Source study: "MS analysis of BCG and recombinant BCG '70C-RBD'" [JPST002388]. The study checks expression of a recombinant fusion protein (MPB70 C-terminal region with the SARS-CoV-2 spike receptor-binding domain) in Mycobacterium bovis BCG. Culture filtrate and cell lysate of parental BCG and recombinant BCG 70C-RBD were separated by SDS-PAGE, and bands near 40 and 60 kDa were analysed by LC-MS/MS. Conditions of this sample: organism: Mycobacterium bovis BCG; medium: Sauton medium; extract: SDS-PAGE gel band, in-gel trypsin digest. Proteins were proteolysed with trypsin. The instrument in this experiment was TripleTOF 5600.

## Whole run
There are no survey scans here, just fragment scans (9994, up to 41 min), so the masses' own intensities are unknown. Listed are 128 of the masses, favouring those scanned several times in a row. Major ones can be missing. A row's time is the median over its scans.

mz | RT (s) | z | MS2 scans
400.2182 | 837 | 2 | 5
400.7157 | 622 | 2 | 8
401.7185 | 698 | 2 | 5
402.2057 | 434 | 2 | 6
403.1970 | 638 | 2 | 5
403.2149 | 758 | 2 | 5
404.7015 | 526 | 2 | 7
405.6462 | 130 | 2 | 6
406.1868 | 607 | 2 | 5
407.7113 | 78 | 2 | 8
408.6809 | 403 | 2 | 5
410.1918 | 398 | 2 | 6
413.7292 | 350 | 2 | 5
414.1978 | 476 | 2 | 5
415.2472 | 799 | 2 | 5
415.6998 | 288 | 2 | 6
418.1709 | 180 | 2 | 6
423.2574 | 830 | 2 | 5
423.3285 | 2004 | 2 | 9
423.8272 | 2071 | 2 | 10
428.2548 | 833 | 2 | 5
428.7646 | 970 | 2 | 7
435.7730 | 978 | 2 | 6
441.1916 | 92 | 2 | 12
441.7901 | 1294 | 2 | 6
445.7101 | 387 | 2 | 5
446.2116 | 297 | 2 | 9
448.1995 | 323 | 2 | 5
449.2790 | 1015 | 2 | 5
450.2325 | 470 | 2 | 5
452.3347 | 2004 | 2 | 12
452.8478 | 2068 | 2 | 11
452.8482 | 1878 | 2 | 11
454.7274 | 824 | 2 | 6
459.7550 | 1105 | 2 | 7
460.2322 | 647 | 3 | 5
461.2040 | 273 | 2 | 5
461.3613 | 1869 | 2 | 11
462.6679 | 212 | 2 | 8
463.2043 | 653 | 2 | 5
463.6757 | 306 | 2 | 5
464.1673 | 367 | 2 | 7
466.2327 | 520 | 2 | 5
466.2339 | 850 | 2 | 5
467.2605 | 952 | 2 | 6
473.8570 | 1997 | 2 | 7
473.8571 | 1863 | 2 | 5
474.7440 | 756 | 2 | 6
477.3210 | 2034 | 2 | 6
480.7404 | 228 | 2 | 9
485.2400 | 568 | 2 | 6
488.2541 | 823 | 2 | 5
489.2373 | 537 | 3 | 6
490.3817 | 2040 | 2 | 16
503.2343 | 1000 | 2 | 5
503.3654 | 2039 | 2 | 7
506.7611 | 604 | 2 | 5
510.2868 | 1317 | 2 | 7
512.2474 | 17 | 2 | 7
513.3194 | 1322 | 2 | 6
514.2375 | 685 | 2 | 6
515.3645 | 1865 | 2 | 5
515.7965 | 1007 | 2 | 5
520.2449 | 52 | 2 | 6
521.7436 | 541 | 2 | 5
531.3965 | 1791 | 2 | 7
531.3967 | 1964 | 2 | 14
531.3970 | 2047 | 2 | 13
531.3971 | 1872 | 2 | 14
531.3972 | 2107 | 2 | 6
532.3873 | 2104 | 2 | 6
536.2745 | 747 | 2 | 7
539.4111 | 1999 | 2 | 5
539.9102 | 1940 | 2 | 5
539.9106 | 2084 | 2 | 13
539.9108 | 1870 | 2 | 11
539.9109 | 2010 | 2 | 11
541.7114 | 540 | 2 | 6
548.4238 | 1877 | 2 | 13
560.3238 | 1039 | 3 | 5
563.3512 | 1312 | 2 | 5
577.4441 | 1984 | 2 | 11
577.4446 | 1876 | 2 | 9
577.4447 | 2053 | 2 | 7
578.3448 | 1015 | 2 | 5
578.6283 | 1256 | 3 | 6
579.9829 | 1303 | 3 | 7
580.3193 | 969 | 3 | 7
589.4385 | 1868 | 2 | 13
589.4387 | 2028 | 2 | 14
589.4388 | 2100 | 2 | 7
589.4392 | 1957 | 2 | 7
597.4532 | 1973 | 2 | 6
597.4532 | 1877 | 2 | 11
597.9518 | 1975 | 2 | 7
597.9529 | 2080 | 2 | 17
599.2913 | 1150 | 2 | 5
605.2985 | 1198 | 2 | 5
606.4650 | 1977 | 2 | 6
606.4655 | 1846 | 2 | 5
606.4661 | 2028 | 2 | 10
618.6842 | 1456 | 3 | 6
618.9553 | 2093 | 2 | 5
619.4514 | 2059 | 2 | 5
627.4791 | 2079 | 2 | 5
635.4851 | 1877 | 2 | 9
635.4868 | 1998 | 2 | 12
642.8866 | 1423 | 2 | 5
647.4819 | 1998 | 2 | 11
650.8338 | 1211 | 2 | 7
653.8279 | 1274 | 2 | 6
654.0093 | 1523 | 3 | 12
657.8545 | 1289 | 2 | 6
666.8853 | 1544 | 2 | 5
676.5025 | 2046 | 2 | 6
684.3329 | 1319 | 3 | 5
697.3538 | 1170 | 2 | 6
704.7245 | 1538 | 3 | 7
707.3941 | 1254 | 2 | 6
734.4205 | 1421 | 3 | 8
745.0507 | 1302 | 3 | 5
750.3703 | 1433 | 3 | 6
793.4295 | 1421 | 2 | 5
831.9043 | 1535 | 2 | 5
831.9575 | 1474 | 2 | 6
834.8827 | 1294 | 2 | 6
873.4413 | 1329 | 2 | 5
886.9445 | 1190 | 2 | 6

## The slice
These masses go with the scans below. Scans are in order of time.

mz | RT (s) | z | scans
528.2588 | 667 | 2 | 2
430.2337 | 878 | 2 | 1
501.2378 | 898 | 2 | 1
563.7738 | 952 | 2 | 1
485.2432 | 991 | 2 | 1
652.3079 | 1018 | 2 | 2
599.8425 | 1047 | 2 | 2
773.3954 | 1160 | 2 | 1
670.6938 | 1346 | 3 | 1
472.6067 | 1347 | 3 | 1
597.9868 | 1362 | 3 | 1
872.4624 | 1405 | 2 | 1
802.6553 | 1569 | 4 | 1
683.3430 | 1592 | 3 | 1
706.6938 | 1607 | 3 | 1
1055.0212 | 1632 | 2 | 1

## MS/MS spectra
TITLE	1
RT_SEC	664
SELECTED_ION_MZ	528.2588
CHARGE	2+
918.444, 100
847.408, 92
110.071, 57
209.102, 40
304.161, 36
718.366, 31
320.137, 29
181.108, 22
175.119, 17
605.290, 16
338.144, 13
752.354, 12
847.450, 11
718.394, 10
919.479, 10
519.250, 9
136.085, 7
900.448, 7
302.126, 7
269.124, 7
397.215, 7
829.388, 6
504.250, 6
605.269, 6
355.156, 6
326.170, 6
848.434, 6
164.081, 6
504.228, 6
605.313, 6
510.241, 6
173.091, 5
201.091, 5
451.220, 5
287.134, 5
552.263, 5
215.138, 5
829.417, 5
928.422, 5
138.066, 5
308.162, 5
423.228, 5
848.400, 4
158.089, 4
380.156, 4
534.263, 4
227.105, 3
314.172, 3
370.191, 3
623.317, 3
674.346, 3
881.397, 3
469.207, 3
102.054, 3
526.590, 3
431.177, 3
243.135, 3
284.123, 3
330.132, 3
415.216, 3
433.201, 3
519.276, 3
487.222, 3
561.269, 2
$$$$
Peptide: HAELTAEQ[+0.9840]R, probability 0.99
Fragment annotation: y8 at 918.444; y7 at 847.408; immonium H at 110.071; b2 at 209.102; y2 at 304.161; y6 at 718.366; b3-H2O at 320.137; a2 at 181.108; y1 at 175.119; y5 at 605.290; b3 at 338.144; b7 at 752.354; p-H2O^2 at 519.250; y8-H2O at 900.448; y4 at 504.250; b6-H2O at 605.313; TA internal at 173.091; b4 at 451.220; y2-NH3 at 287.134; b5 at 552.263; LT internal at 215.138; y7-H2O at 829.417; a4 at 423.228; y7 isotope at 848.400; y1-NH3 at 158.089; b5-H2O at 534.263; AEL internal at 314.172; b6 at 623.317; b8 at 881.397; immonium E at 102.054; TAEQ[+0.9840] internal at 431.177; EL internal at 243.135; AEQ[+0.9840] internal at 330.132; AELT internal at 415.216; y3 at 433.201; y4-NH3 at 487.222

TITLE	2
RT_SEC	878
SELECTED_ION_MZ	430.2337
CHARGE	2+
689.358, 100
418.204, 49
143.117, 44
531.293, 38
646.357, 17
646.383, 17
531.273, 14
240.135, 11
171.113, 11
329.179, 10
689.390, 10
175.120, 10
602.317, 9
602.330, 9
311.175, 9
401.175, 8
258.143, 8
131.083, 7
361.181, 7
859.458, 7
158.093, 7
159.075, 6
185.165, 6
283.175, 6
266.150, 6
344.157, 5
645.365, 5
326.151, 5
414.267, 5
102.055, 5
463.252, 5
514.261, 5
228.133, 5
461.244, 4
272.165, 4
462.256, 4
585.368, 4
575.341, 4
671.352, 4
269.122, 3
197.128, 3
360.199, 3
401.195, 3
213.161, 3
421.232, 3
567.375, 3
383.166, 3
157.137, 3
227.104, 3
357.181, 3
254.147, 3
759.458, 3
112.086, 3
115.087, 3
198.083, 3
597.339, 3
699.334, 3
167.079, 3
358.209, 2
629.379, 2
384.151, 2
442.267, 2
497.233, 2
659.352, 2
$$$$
Peptide: GISALGGER, probability 0.99
Fragment annotation: y7 at 689.358; y4 at 418.204; a2 at 143.117; y5 at 531.293; b3-H2O at 240.135; b2 at 171.113; b4 at 329.179; y1 at 175.120; y6 at 602.330; b4-H2O at 311.175; y4-NH3 at 401.175; b3 at 258.143; SA-CO internal at 131.083; y3 at 361.181; p at 859.458; y1-NH3 at 158.093; SA internal at 159.075; y5^2 at 266.150; y3-NH3 at 344.157; a5 at 414.267; immonium E at 102.055; y5-NH3 at 514.261; LGG internal at 228.133; ISA internal at 272.165; y7-H2O at 671.352; p-H2O^2 at 421.232; LGGE internal at 357.181; ISA-H2O internal at 254.147; immonium R-NH3 at 112.086; b5 at 442.267

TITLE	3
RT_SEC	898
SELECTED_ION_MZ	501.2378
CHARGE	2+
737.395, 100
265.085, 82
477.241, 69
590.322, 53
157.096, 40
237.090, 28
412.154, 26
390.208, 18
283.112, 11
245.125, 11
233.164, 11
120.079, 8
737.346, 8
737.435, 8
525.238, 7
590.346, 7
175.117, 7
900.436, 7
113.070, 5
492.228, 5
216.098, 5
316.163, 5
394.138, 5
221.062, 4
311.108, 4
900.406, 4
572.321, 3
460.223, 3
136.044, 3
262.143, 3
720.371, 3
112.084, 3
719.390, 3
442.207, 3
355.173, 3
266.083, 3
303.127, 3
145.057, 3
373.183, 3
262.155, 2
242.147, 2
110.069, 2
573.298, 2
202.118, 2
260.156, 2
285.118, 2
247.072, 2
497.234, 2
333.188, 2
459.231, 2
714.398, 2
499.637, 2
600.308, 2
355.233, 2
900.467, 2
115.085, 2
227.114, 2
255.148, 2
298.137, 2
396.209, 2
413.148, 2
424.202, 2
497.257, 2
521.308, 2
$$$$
Peptide: TM[+31.9898]FISGASR, probability 0.90
Fragment annotation: y7 at 737.395; b2 at 265.085; y5 at 477.241; y6 at 590.322; a2 at 237.090; b3 at 412.154; y4 at 390.208; M[+31.9898]F-CO internal at 283.112; y2-NH3 at 245.125; immonium F at 120.079; b4 at 525.238; y1 at 175.117; y8 at 900.436; p-H2O^2 at 492.228; SGA internal at 216.098; y3-NH3 at 316.163; b3-H2O at 394.138; M[+31.9898]F internal at 311.108; y6-H2O at 572.321; y5-NH3 at 460.223; y7-NH3 at 720.371; immonium R-NH3 at 112.084; y7-H2O at 719.390; y8-NH3^2 at 442.207; b2 isotope at 266.083; SGAS internal at 303.127; SG internal at 145.057; y4-NH3 at 373.183; y2 at 262.155; y6-NH3 at 573.298; b2-H2O at 247.072; y3 at 333.188; y5-H2O at 459.231

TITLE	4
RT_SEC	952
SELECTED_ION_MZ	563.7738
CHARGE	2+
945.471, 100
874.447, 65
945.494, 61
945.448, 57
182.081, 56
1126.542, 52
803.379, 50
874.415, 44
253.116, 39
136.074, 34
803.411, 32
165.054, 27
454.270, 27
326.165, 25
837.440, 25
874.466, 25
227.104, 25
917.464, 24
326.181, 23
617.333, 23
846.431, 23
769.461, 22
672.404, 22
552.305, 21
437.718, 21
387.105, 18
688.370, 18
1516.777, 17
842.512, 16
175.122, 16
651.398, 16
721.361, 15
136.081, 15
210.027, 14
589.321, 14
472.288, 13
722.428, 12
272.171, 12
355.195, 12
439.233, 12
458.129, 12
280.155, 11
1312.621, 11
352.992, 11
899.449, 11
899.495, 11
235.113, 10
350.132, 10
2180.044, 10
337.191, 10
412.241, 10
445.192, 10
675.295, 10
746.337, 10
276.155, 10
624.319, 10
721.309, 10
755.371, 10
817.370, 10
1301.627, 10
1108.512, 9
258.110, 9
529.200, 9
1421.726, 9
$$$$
Peptide: KPEVYADAAY, probability 0.99
Fragment annotation: b9 at 945.471; y1 at 182.081; p at 1126.542; b7 at 803.379; b8 at 874.415; y2 at 253.116; immonium Y at 136.074; b4 at 454.270; PEV internal at 326.165; a9 at 917.464; b5 at 617.333; a8 at 846.431; b8^2 at 437.718; b6 at 688.370; b3 at 355.195; YAD internal at 350.132; b3-H2O at 337.191; PEVYAD internal at 675.295; ADA internal at 258.110

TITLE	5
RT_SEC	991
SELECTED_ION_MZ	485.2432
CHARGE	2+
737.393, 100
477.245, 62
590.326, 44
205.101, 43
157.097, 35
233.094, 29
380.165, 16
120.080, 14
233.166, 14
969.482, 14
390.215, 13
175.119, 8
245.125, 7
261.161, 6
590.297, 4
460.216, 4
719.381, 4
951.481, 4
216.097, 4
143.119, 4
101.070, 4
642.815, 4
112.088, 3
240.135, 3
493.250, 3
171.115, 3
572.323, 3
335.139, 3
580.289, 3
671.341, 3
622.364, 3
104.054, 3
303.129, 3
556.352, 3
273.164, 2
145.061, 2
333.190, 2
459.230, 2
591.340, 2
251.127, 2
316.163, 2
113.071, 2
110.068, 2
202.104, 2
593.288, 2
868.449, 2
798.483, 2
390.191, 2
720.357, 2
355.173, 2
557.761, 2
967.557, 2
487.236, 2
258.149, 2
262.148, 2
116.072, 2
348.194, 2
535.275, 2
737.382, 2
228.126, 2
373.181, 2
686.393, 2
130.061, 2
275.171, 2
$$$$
Compared with scan 3, the neutral mass is about 31.99 Da lighter. The peaks in common include that scan's y1, y2, y3, y4, y5, y6 and y7. Moved by the same mass: that scan's b2 to 233.094, b3 to 380.165, b4 to 493.250, y8 to 868.449.
Peptide: TMFISGASR, probability 0.99
Fragment annotation: y7 at 737.393; y5 at 477.245; y6 at 590.326; a2 at 205.101; b2 at 233.094; b3 at 380.165; immonium F at 120.080; FI-CO internal at 233.166; p at 969.482; y4 at 390.215; y1 at 175.119; y2-NH3 at 245.125; FI internal at 261.161; y5-NH3 at 460.216; y7-H2O at 719.381; SGA internal at 216.097; immonium R-NH3 at 112.088; ISG-H2O internal at 240.135; b4 at 493.250; y6-H2O at 572.323; b5 at 580.289; immonium M at 104.054; SGAS internal at 303.129; SG internal at 145.061; y3 at 333.190; y5-H2O at 459.230; y3-NH3 at 316.163; y8 at 868.449; y7-NH3 at 720.357; ISG internal at 258.149; y2 at 262.148; FIS internal at 348.194; y4-NH3 at 373.181

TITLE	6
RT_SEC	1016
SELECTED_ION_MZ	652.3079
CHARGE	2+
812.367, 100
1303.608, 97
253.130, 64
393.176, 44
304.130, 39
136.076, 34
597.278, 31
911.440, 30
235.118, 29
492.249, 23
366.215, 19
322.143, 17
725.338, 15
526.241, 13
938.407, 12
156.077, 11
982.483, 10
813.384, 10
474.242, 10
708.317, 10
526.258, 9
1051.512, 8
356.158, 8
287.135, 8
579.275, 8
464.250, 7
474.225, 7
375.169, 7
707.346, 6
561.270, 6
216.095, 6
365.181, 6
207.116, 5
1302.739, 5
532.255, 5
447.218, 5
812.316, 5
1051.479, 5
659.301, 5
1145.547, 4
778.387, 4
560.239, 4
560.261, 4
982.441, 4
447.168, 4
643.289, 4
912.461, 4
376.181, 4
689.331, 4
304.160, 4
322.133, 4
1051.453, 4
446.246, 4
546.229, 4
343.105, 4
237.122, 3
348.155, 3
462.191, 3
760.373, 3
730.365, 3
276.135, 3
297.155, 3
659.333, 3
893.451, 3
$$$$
Peptide: GTYAVSQAC[+57.0215]IPH, probability 0.99
Fragment annotation: y7 at 812.367; p at 1303.608; y2 at 253.130; b4 at 393.176; b3-H2O at 304.130; immonium Y at 136.076; y5 at 597.278; y8 at 911.440; y2-H2O at 235.118; b5 at 492.249; y3 at 366.215; b3 at 322.143; y6 at 725.338; y4 at 526.241; b9 at 938.407; y1 at 156.077; y9 at 982.483; y7 isotope at 813.384; b5-H2O at 474.242; y6-NH3 at 708.317; SQA internal at 287.135; b6 at 579.275; a5 at 464.250; b4-H2O at 375.169; b7 at 707.346; b6-H2O at 561.270; SQ internal at 216.095; a4 at 365.181; y8-H2O^2 at 447.218; b10 at 1051.479; y10 at 1145.547; b8 at 778.387; SQAC[+57.0215] internal at 447.168; p-H2O^2 at 643.289; b7-H2O at 689.331; b8-H2O at 760.373; y8-H2O at 893.451

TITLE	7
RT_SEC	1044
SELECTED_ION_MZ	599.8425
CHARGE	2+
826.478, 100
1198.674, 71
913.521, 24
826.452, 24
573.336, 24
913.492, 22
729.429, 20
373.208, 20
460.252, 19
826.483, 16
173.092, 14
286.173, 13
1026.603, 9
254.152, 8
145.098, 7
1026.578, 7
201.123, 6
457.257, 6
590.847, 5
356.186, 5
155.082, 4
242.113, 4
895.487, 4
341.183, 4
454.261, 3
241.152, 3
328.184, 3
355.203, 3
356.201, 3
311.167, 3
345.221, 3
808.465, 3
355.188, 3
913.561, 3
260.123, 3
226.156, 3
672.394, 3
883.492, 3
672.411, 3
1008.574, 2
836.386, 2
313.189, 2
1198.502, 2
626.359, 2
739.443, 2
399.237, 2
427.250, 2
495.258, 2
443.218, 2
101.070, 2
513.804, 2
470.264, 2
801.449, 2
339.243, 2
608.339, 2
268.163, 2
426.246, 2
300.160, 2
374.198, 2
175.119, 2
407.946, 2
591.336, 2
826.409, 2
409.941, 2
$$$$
Peptide: TALSPGVLSPTR, probability 0.99
Fragment annotation: b9 at 826.478; p at 1198.674; y9 at 913.521; y5 at 573.336; y7 at 729.429; b4 at 373.208; y4 at 460.252; y8 at 826.483; b2 at 173.092; b3 at 286.173; y10 at 1026.603; PGV internal at 254.152; a2 at 145.098; LS internal at 201.123; y9^2 at 457.257; p-H2O^2 at 590.847; y3-NH3 at 356.186; b2-H2O at 155.082; SPG internal at 242.113; y9-H2O at 895.487; SPGV internal at 341.183; PGVLS internal at 454.261; y6-NH3^2 at 328.184; b4-H2O at 355.203; y7-H2O^2 at 356.201; a4 at 345.221; b9-H2O at 808.465; y6 at 672.411; y10-H2O at 1008.574; b7 at 626.359; b8 at 739.443; y4-NH3 at 443.218; y10^2 at 513.804; b5 at 470.264; b7-H2O at 608.339; b3-H2O at 268.163; y1 at 175.119; p-NH3^2 at 591.336

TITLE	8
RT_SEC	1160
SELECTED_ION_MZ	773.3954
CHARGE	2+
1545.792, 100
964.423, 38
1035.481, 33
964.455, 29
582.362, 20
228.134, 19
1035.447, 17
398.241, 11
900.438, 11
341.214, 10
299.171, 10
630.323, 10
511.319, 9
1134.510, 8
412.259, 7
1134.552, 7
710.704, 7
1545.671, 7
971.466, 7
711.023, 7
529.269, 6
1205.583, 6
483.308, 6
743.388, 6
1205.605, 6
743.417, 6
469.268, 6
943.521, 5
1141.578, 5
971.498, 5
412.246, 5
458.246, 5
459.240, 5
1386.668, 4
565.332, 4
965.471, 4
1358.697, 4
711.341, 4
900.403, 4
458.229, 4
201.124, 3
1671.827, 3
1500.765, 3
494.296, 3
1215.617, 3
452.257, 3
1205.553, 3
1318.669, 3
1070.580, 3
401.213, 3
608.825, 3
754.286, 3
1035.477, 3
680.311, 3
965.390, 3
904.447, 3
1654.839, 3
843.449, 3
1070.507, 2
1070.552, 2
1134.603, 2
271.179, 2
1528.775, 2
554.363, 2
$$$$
Peptide: INIAVAPLC[+57.0215]NAM[+15.9949]SR, probability 0.90
Fragment annotation: p at 1545.792; y8 at 964.423; b6 at 582.362; b2 at 228.134; NIAV internal at 398.241; y8-CH4SO at 900.438; b3 at 341.214; NIA internal at 299.171; b5 at 511.319; b4 at 412.259; y10 at 1134.552; y9-CH4SO at 971.466; y11 at 1205.583; y11-CH4SO at 1141.578; b6-NH3 at 565.332; b5-NH3 at 494.296; y12 at 1318.669; y6 at 754.286; y9 at 1035.477; y10-CH4SO at 1070.552; a6 at 554.363

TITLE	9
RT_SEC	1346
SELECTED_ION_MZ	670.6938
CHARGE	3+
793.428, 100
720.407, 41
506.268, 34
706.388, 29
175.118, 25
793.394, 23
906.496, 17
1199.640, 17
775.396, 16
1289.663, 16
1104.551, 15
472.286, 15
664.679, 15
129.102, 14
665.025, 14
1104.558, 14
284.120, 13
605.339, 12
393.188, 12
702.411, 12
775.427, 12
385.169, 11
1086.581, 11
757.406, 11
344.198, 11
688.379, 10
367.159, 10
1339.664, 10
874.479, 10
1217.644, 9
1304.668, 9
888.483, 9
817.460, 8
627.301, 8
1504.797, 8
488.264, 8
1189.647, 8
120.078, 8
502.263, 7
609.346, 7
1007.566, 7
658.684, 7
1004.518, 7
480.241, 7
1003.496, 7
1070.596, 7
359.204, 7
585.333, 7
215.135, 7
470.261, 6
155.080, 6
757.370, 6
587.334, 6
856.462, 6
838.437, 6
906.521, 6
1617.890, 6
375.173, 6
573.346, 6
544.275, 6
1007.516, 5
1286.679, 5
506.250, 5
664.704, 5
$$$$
Peptide: FTKPVFPGETLSTVIW[+31.9898]R, probability 0.90
Fragment annotation: y6 at 793.428; b6 at 720.407; y3 at 506.268; y5 at 706.388; y1 at 175.118; y7 at 906.496; b11-H2O at 1199.640; y6-H2O at 775.396; KPVF internal at 472.286; p-H2O^3 at 664.679; p-NH3^3 at 665.025; b10 at 1104.558; PGE internal at 284.120; y4 at 605.339; y2 at 393.188; b6-H2O at 702.411; PGET internal at 385.169; b10-H2O at 1086.581; PVF internal at 344.198; y5-H2O at 688.379; b8 at 874.479; b11 at 1217.644; b12 at 1304.668; y7-H2O at 888.483; b7 at 817.460; b14 at 1504.797; y3-H2O at 488.264; a11 at 1189.647; immonium F at 120.078; b9^2 at 502.263; b11^2 at 609.346; y8 at 1007.566; b9 at 1003.496; b3-H2O at 359.204; TL internal at 215.135; PG internal at 155.080; y4-H2O at 587.334; b8-H2O at 856.462; b15 at 1617.890; y2-H2O at 375.173; b5 at 573.346; b10-NH3^2 at 544.275; b12-H2O at 1286.679

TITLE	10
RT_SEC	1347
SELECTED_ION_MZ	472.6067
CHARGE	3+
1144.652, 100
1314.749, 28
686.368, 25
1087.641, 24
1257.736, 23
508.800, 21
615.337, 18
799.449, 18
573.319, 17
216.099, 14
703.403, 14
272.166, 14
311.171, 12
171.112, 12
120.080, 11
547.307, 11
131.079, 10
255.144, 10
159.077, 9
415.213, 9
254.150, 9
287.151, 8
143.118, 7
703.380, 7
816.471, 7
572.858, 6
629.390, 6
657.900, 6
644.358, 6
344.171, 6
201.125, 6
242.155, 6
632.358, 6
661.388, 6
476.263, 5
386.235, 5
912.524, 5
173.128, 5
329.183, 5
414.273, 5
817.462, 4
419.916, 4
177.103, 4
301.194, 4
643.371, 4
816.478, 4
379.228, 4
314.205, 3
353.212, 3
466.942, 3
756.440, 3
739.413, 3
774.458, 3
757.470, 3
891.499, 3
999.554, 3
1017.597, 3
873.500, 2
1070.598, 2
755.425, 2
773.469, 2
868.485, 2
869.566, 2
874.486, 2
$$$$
Peptide: TGLGASLLAGFRPR, probability 0.99
Fragment annotation: b12 at 1144.652; y13 at 1314.749; y6-NH3 at 686.368; y10 at 1087.641; y12 at 1257.736; y9^2 at 508.800; y5-NH3 at 615.337; y7-NH3 at 799.449; GAS internal at 216.099; y6 at 703.403; b3 at 272.166; b4-H2O at 311.171; GL internal at 171.112; immonium F at 120.080; a2 at 131.079; y2-NH3 at 255.144; b2 at 159.077; b3-H2O at 254.150; GL-CO internal at 143.118; y12^2 at 629.390; y13^2 at 657.900; SL internal at 201.125; LGA internal at 242.155; y5 at 632.358; y8-NH3 at 912.524; SL-CO internal at 173.128; b4 at 329.183; y12^3 at 419.916; a4 at 301.194; y7 at 816.478; SLL internal at 314.205; p-NH3^3 at 466.942; y9-NH3 at 999.554; y10-NH3 at 1070.598

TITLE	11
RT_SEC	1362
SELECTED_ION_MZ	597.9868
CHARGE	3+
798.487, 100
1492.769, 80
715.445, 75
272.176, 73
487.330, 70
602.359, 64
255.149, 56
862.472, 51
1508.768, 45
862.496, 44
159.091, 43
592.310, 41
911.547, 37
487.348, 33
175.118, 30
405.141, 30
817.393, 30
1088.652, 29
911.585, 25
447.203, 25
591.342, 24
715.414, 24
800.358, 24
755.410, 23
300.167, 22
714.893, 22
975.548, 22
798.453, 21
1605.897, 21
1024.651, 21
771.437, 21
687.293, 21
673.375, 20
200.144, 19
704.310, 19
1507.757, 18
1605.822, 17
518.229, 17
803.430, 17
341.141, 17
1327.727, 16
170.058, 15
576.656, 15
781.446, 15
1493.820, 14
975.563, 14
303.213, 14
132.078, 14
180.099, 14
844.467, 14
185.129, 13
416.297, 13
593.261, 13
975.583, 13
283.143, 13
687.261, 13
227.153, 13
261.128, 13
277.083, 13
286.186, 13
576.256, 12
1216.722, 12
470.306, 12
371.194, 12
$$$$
Peptide: WLM[+15.9949]EQLIM[+15.9949]IDALKR, probability 0.99
Fragment annotation: y7-CH4SO at 798.487; y12 at 1492.769; y6 at 715.445; a2 at 272.176; y4 at 487.330; y5 at 602.359; y7 at 862.472; immonium W at 159.091; p-NH3^3 at 592.310; y1 at 175.118; M[+15.9949]EQ internal at 405.141; b6 at 817.393; y9 at 1088.652; b3 at 447.203; b6-NH3 at 800.358; b2 at 300.167; y13 at 1605.897; y9-CH4SO at 1024.651; y13-CH4SO^2 at 771.437; b5-NH3 at 687.293; y11^2 at 673.375; y3-NH3^2 at 200.144; b5 at 704.310; LM[+15.9949]EQ internal at 518.229; y13^2 at 803.430; y11-H2O at 1327.727; p-CH4SO^3 at 576.656; y8 at 975.563; y2 at 303.213; y7-H2O at 844.467; AL internal at 185.129; y3 at 416.297; LM[+15.9949] internal at 261.128; M[+15.9949]E internal at 277.083; y2-NH3 at 286.186; b4 at 576.256; y10 at 1216.722; y4-NH3 at 470.306; EQL internal at 371.194

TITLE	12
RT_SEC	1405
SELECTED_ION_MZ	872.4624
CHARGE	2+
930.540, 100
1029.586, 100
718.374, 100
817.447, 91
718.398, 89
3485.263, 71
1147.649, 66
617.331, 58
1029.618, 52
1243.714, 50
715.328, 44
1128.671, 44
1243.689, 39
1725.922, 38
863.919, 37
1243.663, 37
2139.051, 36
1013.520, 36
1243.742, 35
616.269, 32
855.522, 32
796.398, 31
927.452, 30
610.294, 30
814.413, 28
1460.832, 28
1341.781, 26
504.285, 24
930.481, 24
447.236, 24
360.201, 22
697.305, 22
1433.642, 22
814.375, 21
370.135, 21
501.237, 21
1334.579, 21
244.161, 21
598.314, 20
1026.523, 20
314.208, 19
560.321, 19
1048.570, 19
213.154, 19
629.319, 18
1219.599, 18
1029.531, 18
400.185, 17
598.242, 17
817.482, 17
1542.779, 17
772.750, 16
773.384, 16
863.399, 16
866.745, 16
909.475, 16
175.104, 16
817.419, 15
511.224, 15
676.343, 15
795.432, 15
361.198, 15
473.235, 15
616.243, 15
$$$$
Peptide: SEGGGIDVVLVTGLSGAGR, probability 0.99
Fragment annotation: y10 at 930.540; y8 at 718.374; y9 at 817.447; y7 at 617.331; y11 at 1029.618; b8 at 715.328; y12 at 1128.671; y13 at 1243.689; p-NH3^2 at 863.919; b7 at 616.269; b9-H2O at 796.398; b10 at 927.452; y5 at 447.236; y4 at 360.201; b8-H2O at 697.305; b9 at 814.375; b5-H2O at 370.135; b6 at 501.237; b11 at 1026.523; LVT internal at 314.208; y6 at 560.321; b7-H2O at 598.242; b10-H2O at 909.475; a6 at 473.235

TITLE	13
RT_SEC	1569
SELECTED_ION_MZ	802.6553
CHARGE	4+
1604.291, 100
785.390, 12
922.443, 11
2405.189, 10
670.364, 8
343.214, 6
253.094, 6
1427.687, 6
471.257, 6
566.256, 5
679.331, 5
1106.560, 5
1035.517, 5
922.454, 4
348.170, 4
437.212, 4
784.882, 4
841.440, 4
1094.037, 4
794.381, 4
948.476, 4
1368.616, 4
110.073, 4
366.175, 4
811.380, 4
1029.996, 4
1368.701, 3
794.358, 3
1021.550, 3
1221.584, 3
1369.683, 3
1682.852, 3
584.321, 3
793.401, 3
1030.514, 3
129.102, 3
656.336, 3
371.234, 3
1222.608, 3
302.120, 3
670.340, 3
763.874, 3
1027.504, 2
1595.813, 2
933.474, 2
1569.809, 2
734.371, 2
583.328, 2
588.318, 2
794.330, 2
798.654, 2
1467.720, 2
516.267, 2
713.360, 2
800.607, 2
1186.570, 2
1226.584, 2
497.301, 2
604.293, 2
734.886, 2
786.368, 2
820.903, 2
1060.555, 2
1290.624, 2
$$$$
Peptide: HDLAELDKVGAYDVITVFDAIHDQAQPAR, probability 0.99
Fragment annotation: p^2 at 1604.291; y7 at 785.390; y8 at 922.443; b22-H2O at 2405.189; y6 at 670.364; y3 at 343.214; b2 at 253.094; b13 at 1427.687; y4 at 471.257; b5 at 566.256; b6 at 679.331; y10 at 1106.560; y9 at 1035.517; b8 at 922.454; b3-H2O at 348.170; b4 at 437.212; y14^2 at 784.882; y15^2 at 841.440; y20^2 at 1094.037; y17^2 at 948.476; immonium H at 110.073; b3 at 366.175; b15-H2O^2 at 811.380; y18^2 at 1029.996; y12 at 1368.701; b7 at 794.358; b9 at 1021.550; y11 at 1221.584; y12 isotope at 1369.683; y18^2 isotope at 1030.514; b14^2 at 763.874; y13^2 at 734.371; y13 at 1467.720; y13^2 isotope at 734.886; b10-H2O at 1060.555

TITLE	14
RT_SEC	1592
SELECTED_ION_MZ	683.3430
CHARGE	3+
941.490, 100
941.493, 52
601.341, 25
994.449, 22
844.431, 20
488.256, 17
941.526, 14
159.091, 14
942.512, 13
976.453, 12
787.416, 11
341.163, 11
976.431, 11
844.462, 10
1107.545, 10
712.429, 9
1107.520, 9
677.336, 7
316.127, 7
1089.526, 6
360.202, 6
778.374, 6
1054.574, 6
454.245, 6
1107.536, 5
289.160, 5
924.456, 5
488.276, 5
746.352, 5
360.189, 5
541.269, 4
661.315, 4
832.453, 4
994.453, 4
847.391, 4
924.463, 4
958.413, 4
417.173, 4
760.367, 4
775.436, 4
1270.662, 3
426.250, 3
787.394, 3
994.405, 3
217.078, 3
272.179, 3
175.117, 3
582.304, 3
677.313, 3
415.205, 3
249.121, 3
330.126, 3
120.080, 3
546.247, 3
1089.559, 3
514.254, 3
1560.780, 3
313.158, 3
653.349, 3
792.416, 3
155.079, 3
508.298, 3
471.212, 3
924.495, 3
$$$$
Peptide: WETFLTSELPGWLQANR, probability 0.99
Fragment annotation: y8 at 941.493; y5 at 601.341; y7 at 844.431; y4 at 488.256; immonium W at 159.091; y8 isotope at 942.512; y6 at 787.416; PGW internal at 341.163; b8-H2O at 976.431; b5 at 677.336; b2 at 316.127; b9-H2O at 1089.526; y3 at 360.202; b6 at 778.374; y9 at 1054.574; LPGW internal at 454.245; b9 at 1107.536; y2 at 289.160; b8 at 994.453; b7-H2O at 847.391; y8-NH3 at 924.463; b3 at 417.173; b6-H2O at 760.367; y11 at 1270.662; SE internal at 217.078; y1 at 175.117; PGWLQ internal at 582.304; TF internal at 249.121; immonium F at 120.080; b4-H2O at 546.247; b13 at 1560.780; PG internal at 155.079

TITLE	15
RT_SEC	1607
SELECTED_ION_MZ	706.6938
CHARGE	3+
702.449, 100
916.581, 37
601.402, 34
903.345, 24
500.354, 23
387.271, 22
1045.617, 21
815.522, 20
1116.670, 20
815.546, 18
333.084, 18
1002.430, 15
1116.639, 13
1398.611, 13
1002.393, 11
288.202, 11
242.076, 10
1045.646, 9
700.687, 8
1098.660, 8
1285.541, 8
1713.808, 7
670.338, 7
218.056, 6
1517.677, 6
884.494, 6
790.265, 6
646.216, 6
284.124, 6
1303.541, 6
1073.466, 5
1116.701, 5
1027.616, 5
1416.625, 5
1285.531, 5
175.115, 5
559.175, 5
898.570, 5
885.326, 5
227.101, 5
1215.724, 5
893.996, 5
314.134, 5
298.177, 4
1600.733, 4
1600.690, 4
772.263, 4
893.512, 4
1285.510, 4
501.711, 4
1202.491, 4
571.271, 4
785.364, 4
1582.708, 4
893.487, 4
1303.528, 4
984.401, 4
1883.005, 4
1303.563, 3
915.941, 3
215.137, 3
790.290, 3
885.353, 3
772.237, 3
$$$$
Peptide: GC[+57.0215]DPESGSLVAETLTTLVLR, probability 0.99
Fragment annotation: y6 at 702.449; y8 at 916.581; y5 at 601.402; b9 at 903.345; y4 at 500.354; y3 at 387.271; y9 at 1045.617; y10 at 1116.670; y7 at 815.546; b3 at 333.084; b10 at 1002.430; b14-H2O at 1398.611; y2 at 288.202; p-H2O^3 at 700.687; y10-H2O at 1098.660; b13-H2O at 1285.541; b17-H2O at 1713.808; b2 at 218.056; b15 at 1517.677; y17-H2O^2 at 884.494; b8 at 790.265; b6 at 646.216; b13 at 1303.541; b11 at 1073.466; y9-H2O at 1027.616; b14 at 1416.625; y1 at 175.115; b5 at 559.175; y8-H2O at 898.570; PE internal at 227.101; y11 at 1215.724; PES internal at 314.134; b16-H2O at 1600.733; b8-H2O at 772.263; y17^2 at 893.512; b12 at 1202.491; PESGSL internal at 571.271; b10-H2O at 984.401; y18-H2O at 1883.005; TL internal at 215.137; b9-H2O at 885.353

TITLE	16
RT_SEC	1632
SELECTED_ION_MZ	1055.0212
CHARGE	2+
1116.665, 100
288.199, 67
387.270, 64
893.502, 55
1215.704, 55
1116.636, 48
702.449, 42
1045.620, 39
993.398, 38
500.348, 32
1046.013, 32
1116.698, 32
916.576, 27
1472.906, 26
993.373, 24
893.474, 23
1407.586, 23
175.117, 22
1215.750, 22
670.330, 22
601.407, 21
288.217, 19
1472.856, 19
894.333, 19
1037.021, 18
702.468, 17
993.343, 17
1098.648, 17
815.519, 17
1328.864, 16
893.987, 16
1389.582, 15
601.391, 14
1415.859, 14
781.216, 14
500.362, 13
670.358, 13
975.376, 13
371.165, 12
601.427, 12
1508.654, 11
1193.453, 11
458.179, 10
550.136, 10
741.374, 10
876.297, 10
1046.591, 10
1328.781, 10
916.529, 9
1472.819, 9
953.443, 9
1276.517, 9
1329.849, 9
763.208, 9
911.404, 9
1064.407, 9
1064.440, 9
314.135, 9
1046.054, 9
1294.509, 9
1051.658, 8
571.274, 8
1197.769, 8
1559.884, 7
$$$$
Relative to scan 15, this peptide measures about 9.03 Da lighter. Recurring here: scan 15's y4, y5, y6, y8, y9, y10, y11 and y17^2. Shifted by that mass: scan 15's b5 to 550.136, b8 to 781.216, b9 to 894.333, b12 to 1193.453, b13 to 1294.509.
Peptide: GC[+47.9847]DPESGSLVAETLTTLVLR, probability 0.85
Fragment annotation: y10 at 1116.665; y2 at 288.199; y3 at 387.270; y17^2 at 893.502; y6 at 702.449; y9 at 1045.620; p-H2O^2 at 1046.013; y8 at 916.576; b10 at 993.373; b14 at 1407.586; y1 at 175.117; y11 at 1215.750; y5 at 601.407; y14 at 1472.856; b9 at 894.333; y10-H2O at 1098.648; y7 at 815.519; b14-H2O at 1389.582; y13 at 1415.859; b8 at 781.216; y4 at 500.362; b10-H2O at 975.376; b15 at 1508.654; b12 at 1193.453; PESGS internal at 458.179; b5 at 550.136; b9-H2O at 876.297; y12 at 1328.781; b13-H2O at 1276.517; b8-H2O at 763.208; b11 at 1064.407; PES internal at 314.135; b13 at 1294.509; PESGSL internal at 571.274; y15 at 1559.884

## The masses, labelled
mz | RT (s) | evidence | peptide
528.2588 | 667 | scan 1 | HAELTAEQ[+0.9840]R
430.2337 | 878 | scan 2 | GISALGGER
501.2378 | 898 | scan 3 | TM[+31.9898]FISGASR
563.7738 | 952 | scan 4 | KPEVYADAAY
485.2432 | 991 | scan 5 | TMFISGASR
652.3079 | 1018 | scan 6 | GTYAVSQAC[+57.0215]IPH
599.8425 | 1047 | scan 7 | TALSPGVLSPTR
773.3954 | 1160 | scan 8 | INIAVAPLC[+57.0215]NAM[+15.9949]SR
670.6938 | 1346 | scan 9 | FTKPVFPGETLSTVIW[+31.9898]R
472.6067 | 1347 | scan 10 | TGLGASLLAGFRPR
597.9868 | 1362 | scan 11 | WLM[+15.9949]EQLIM[+15.9949]IDALKR
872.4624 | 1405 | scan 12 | SEGGGIDVVLVTGLSGAGR
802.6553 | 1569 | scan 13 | HDLAELDKVGAYDVITVFDAIHDQAQPAR
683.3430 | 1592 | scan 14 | WETFLTSELPGWLQANR
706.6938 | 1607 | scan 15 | GC[+57.0215]DPESGSLVAETLTTLVLR
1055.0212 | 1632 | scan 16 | GC[+47.9847]DPESGSLVAETLTTLVLR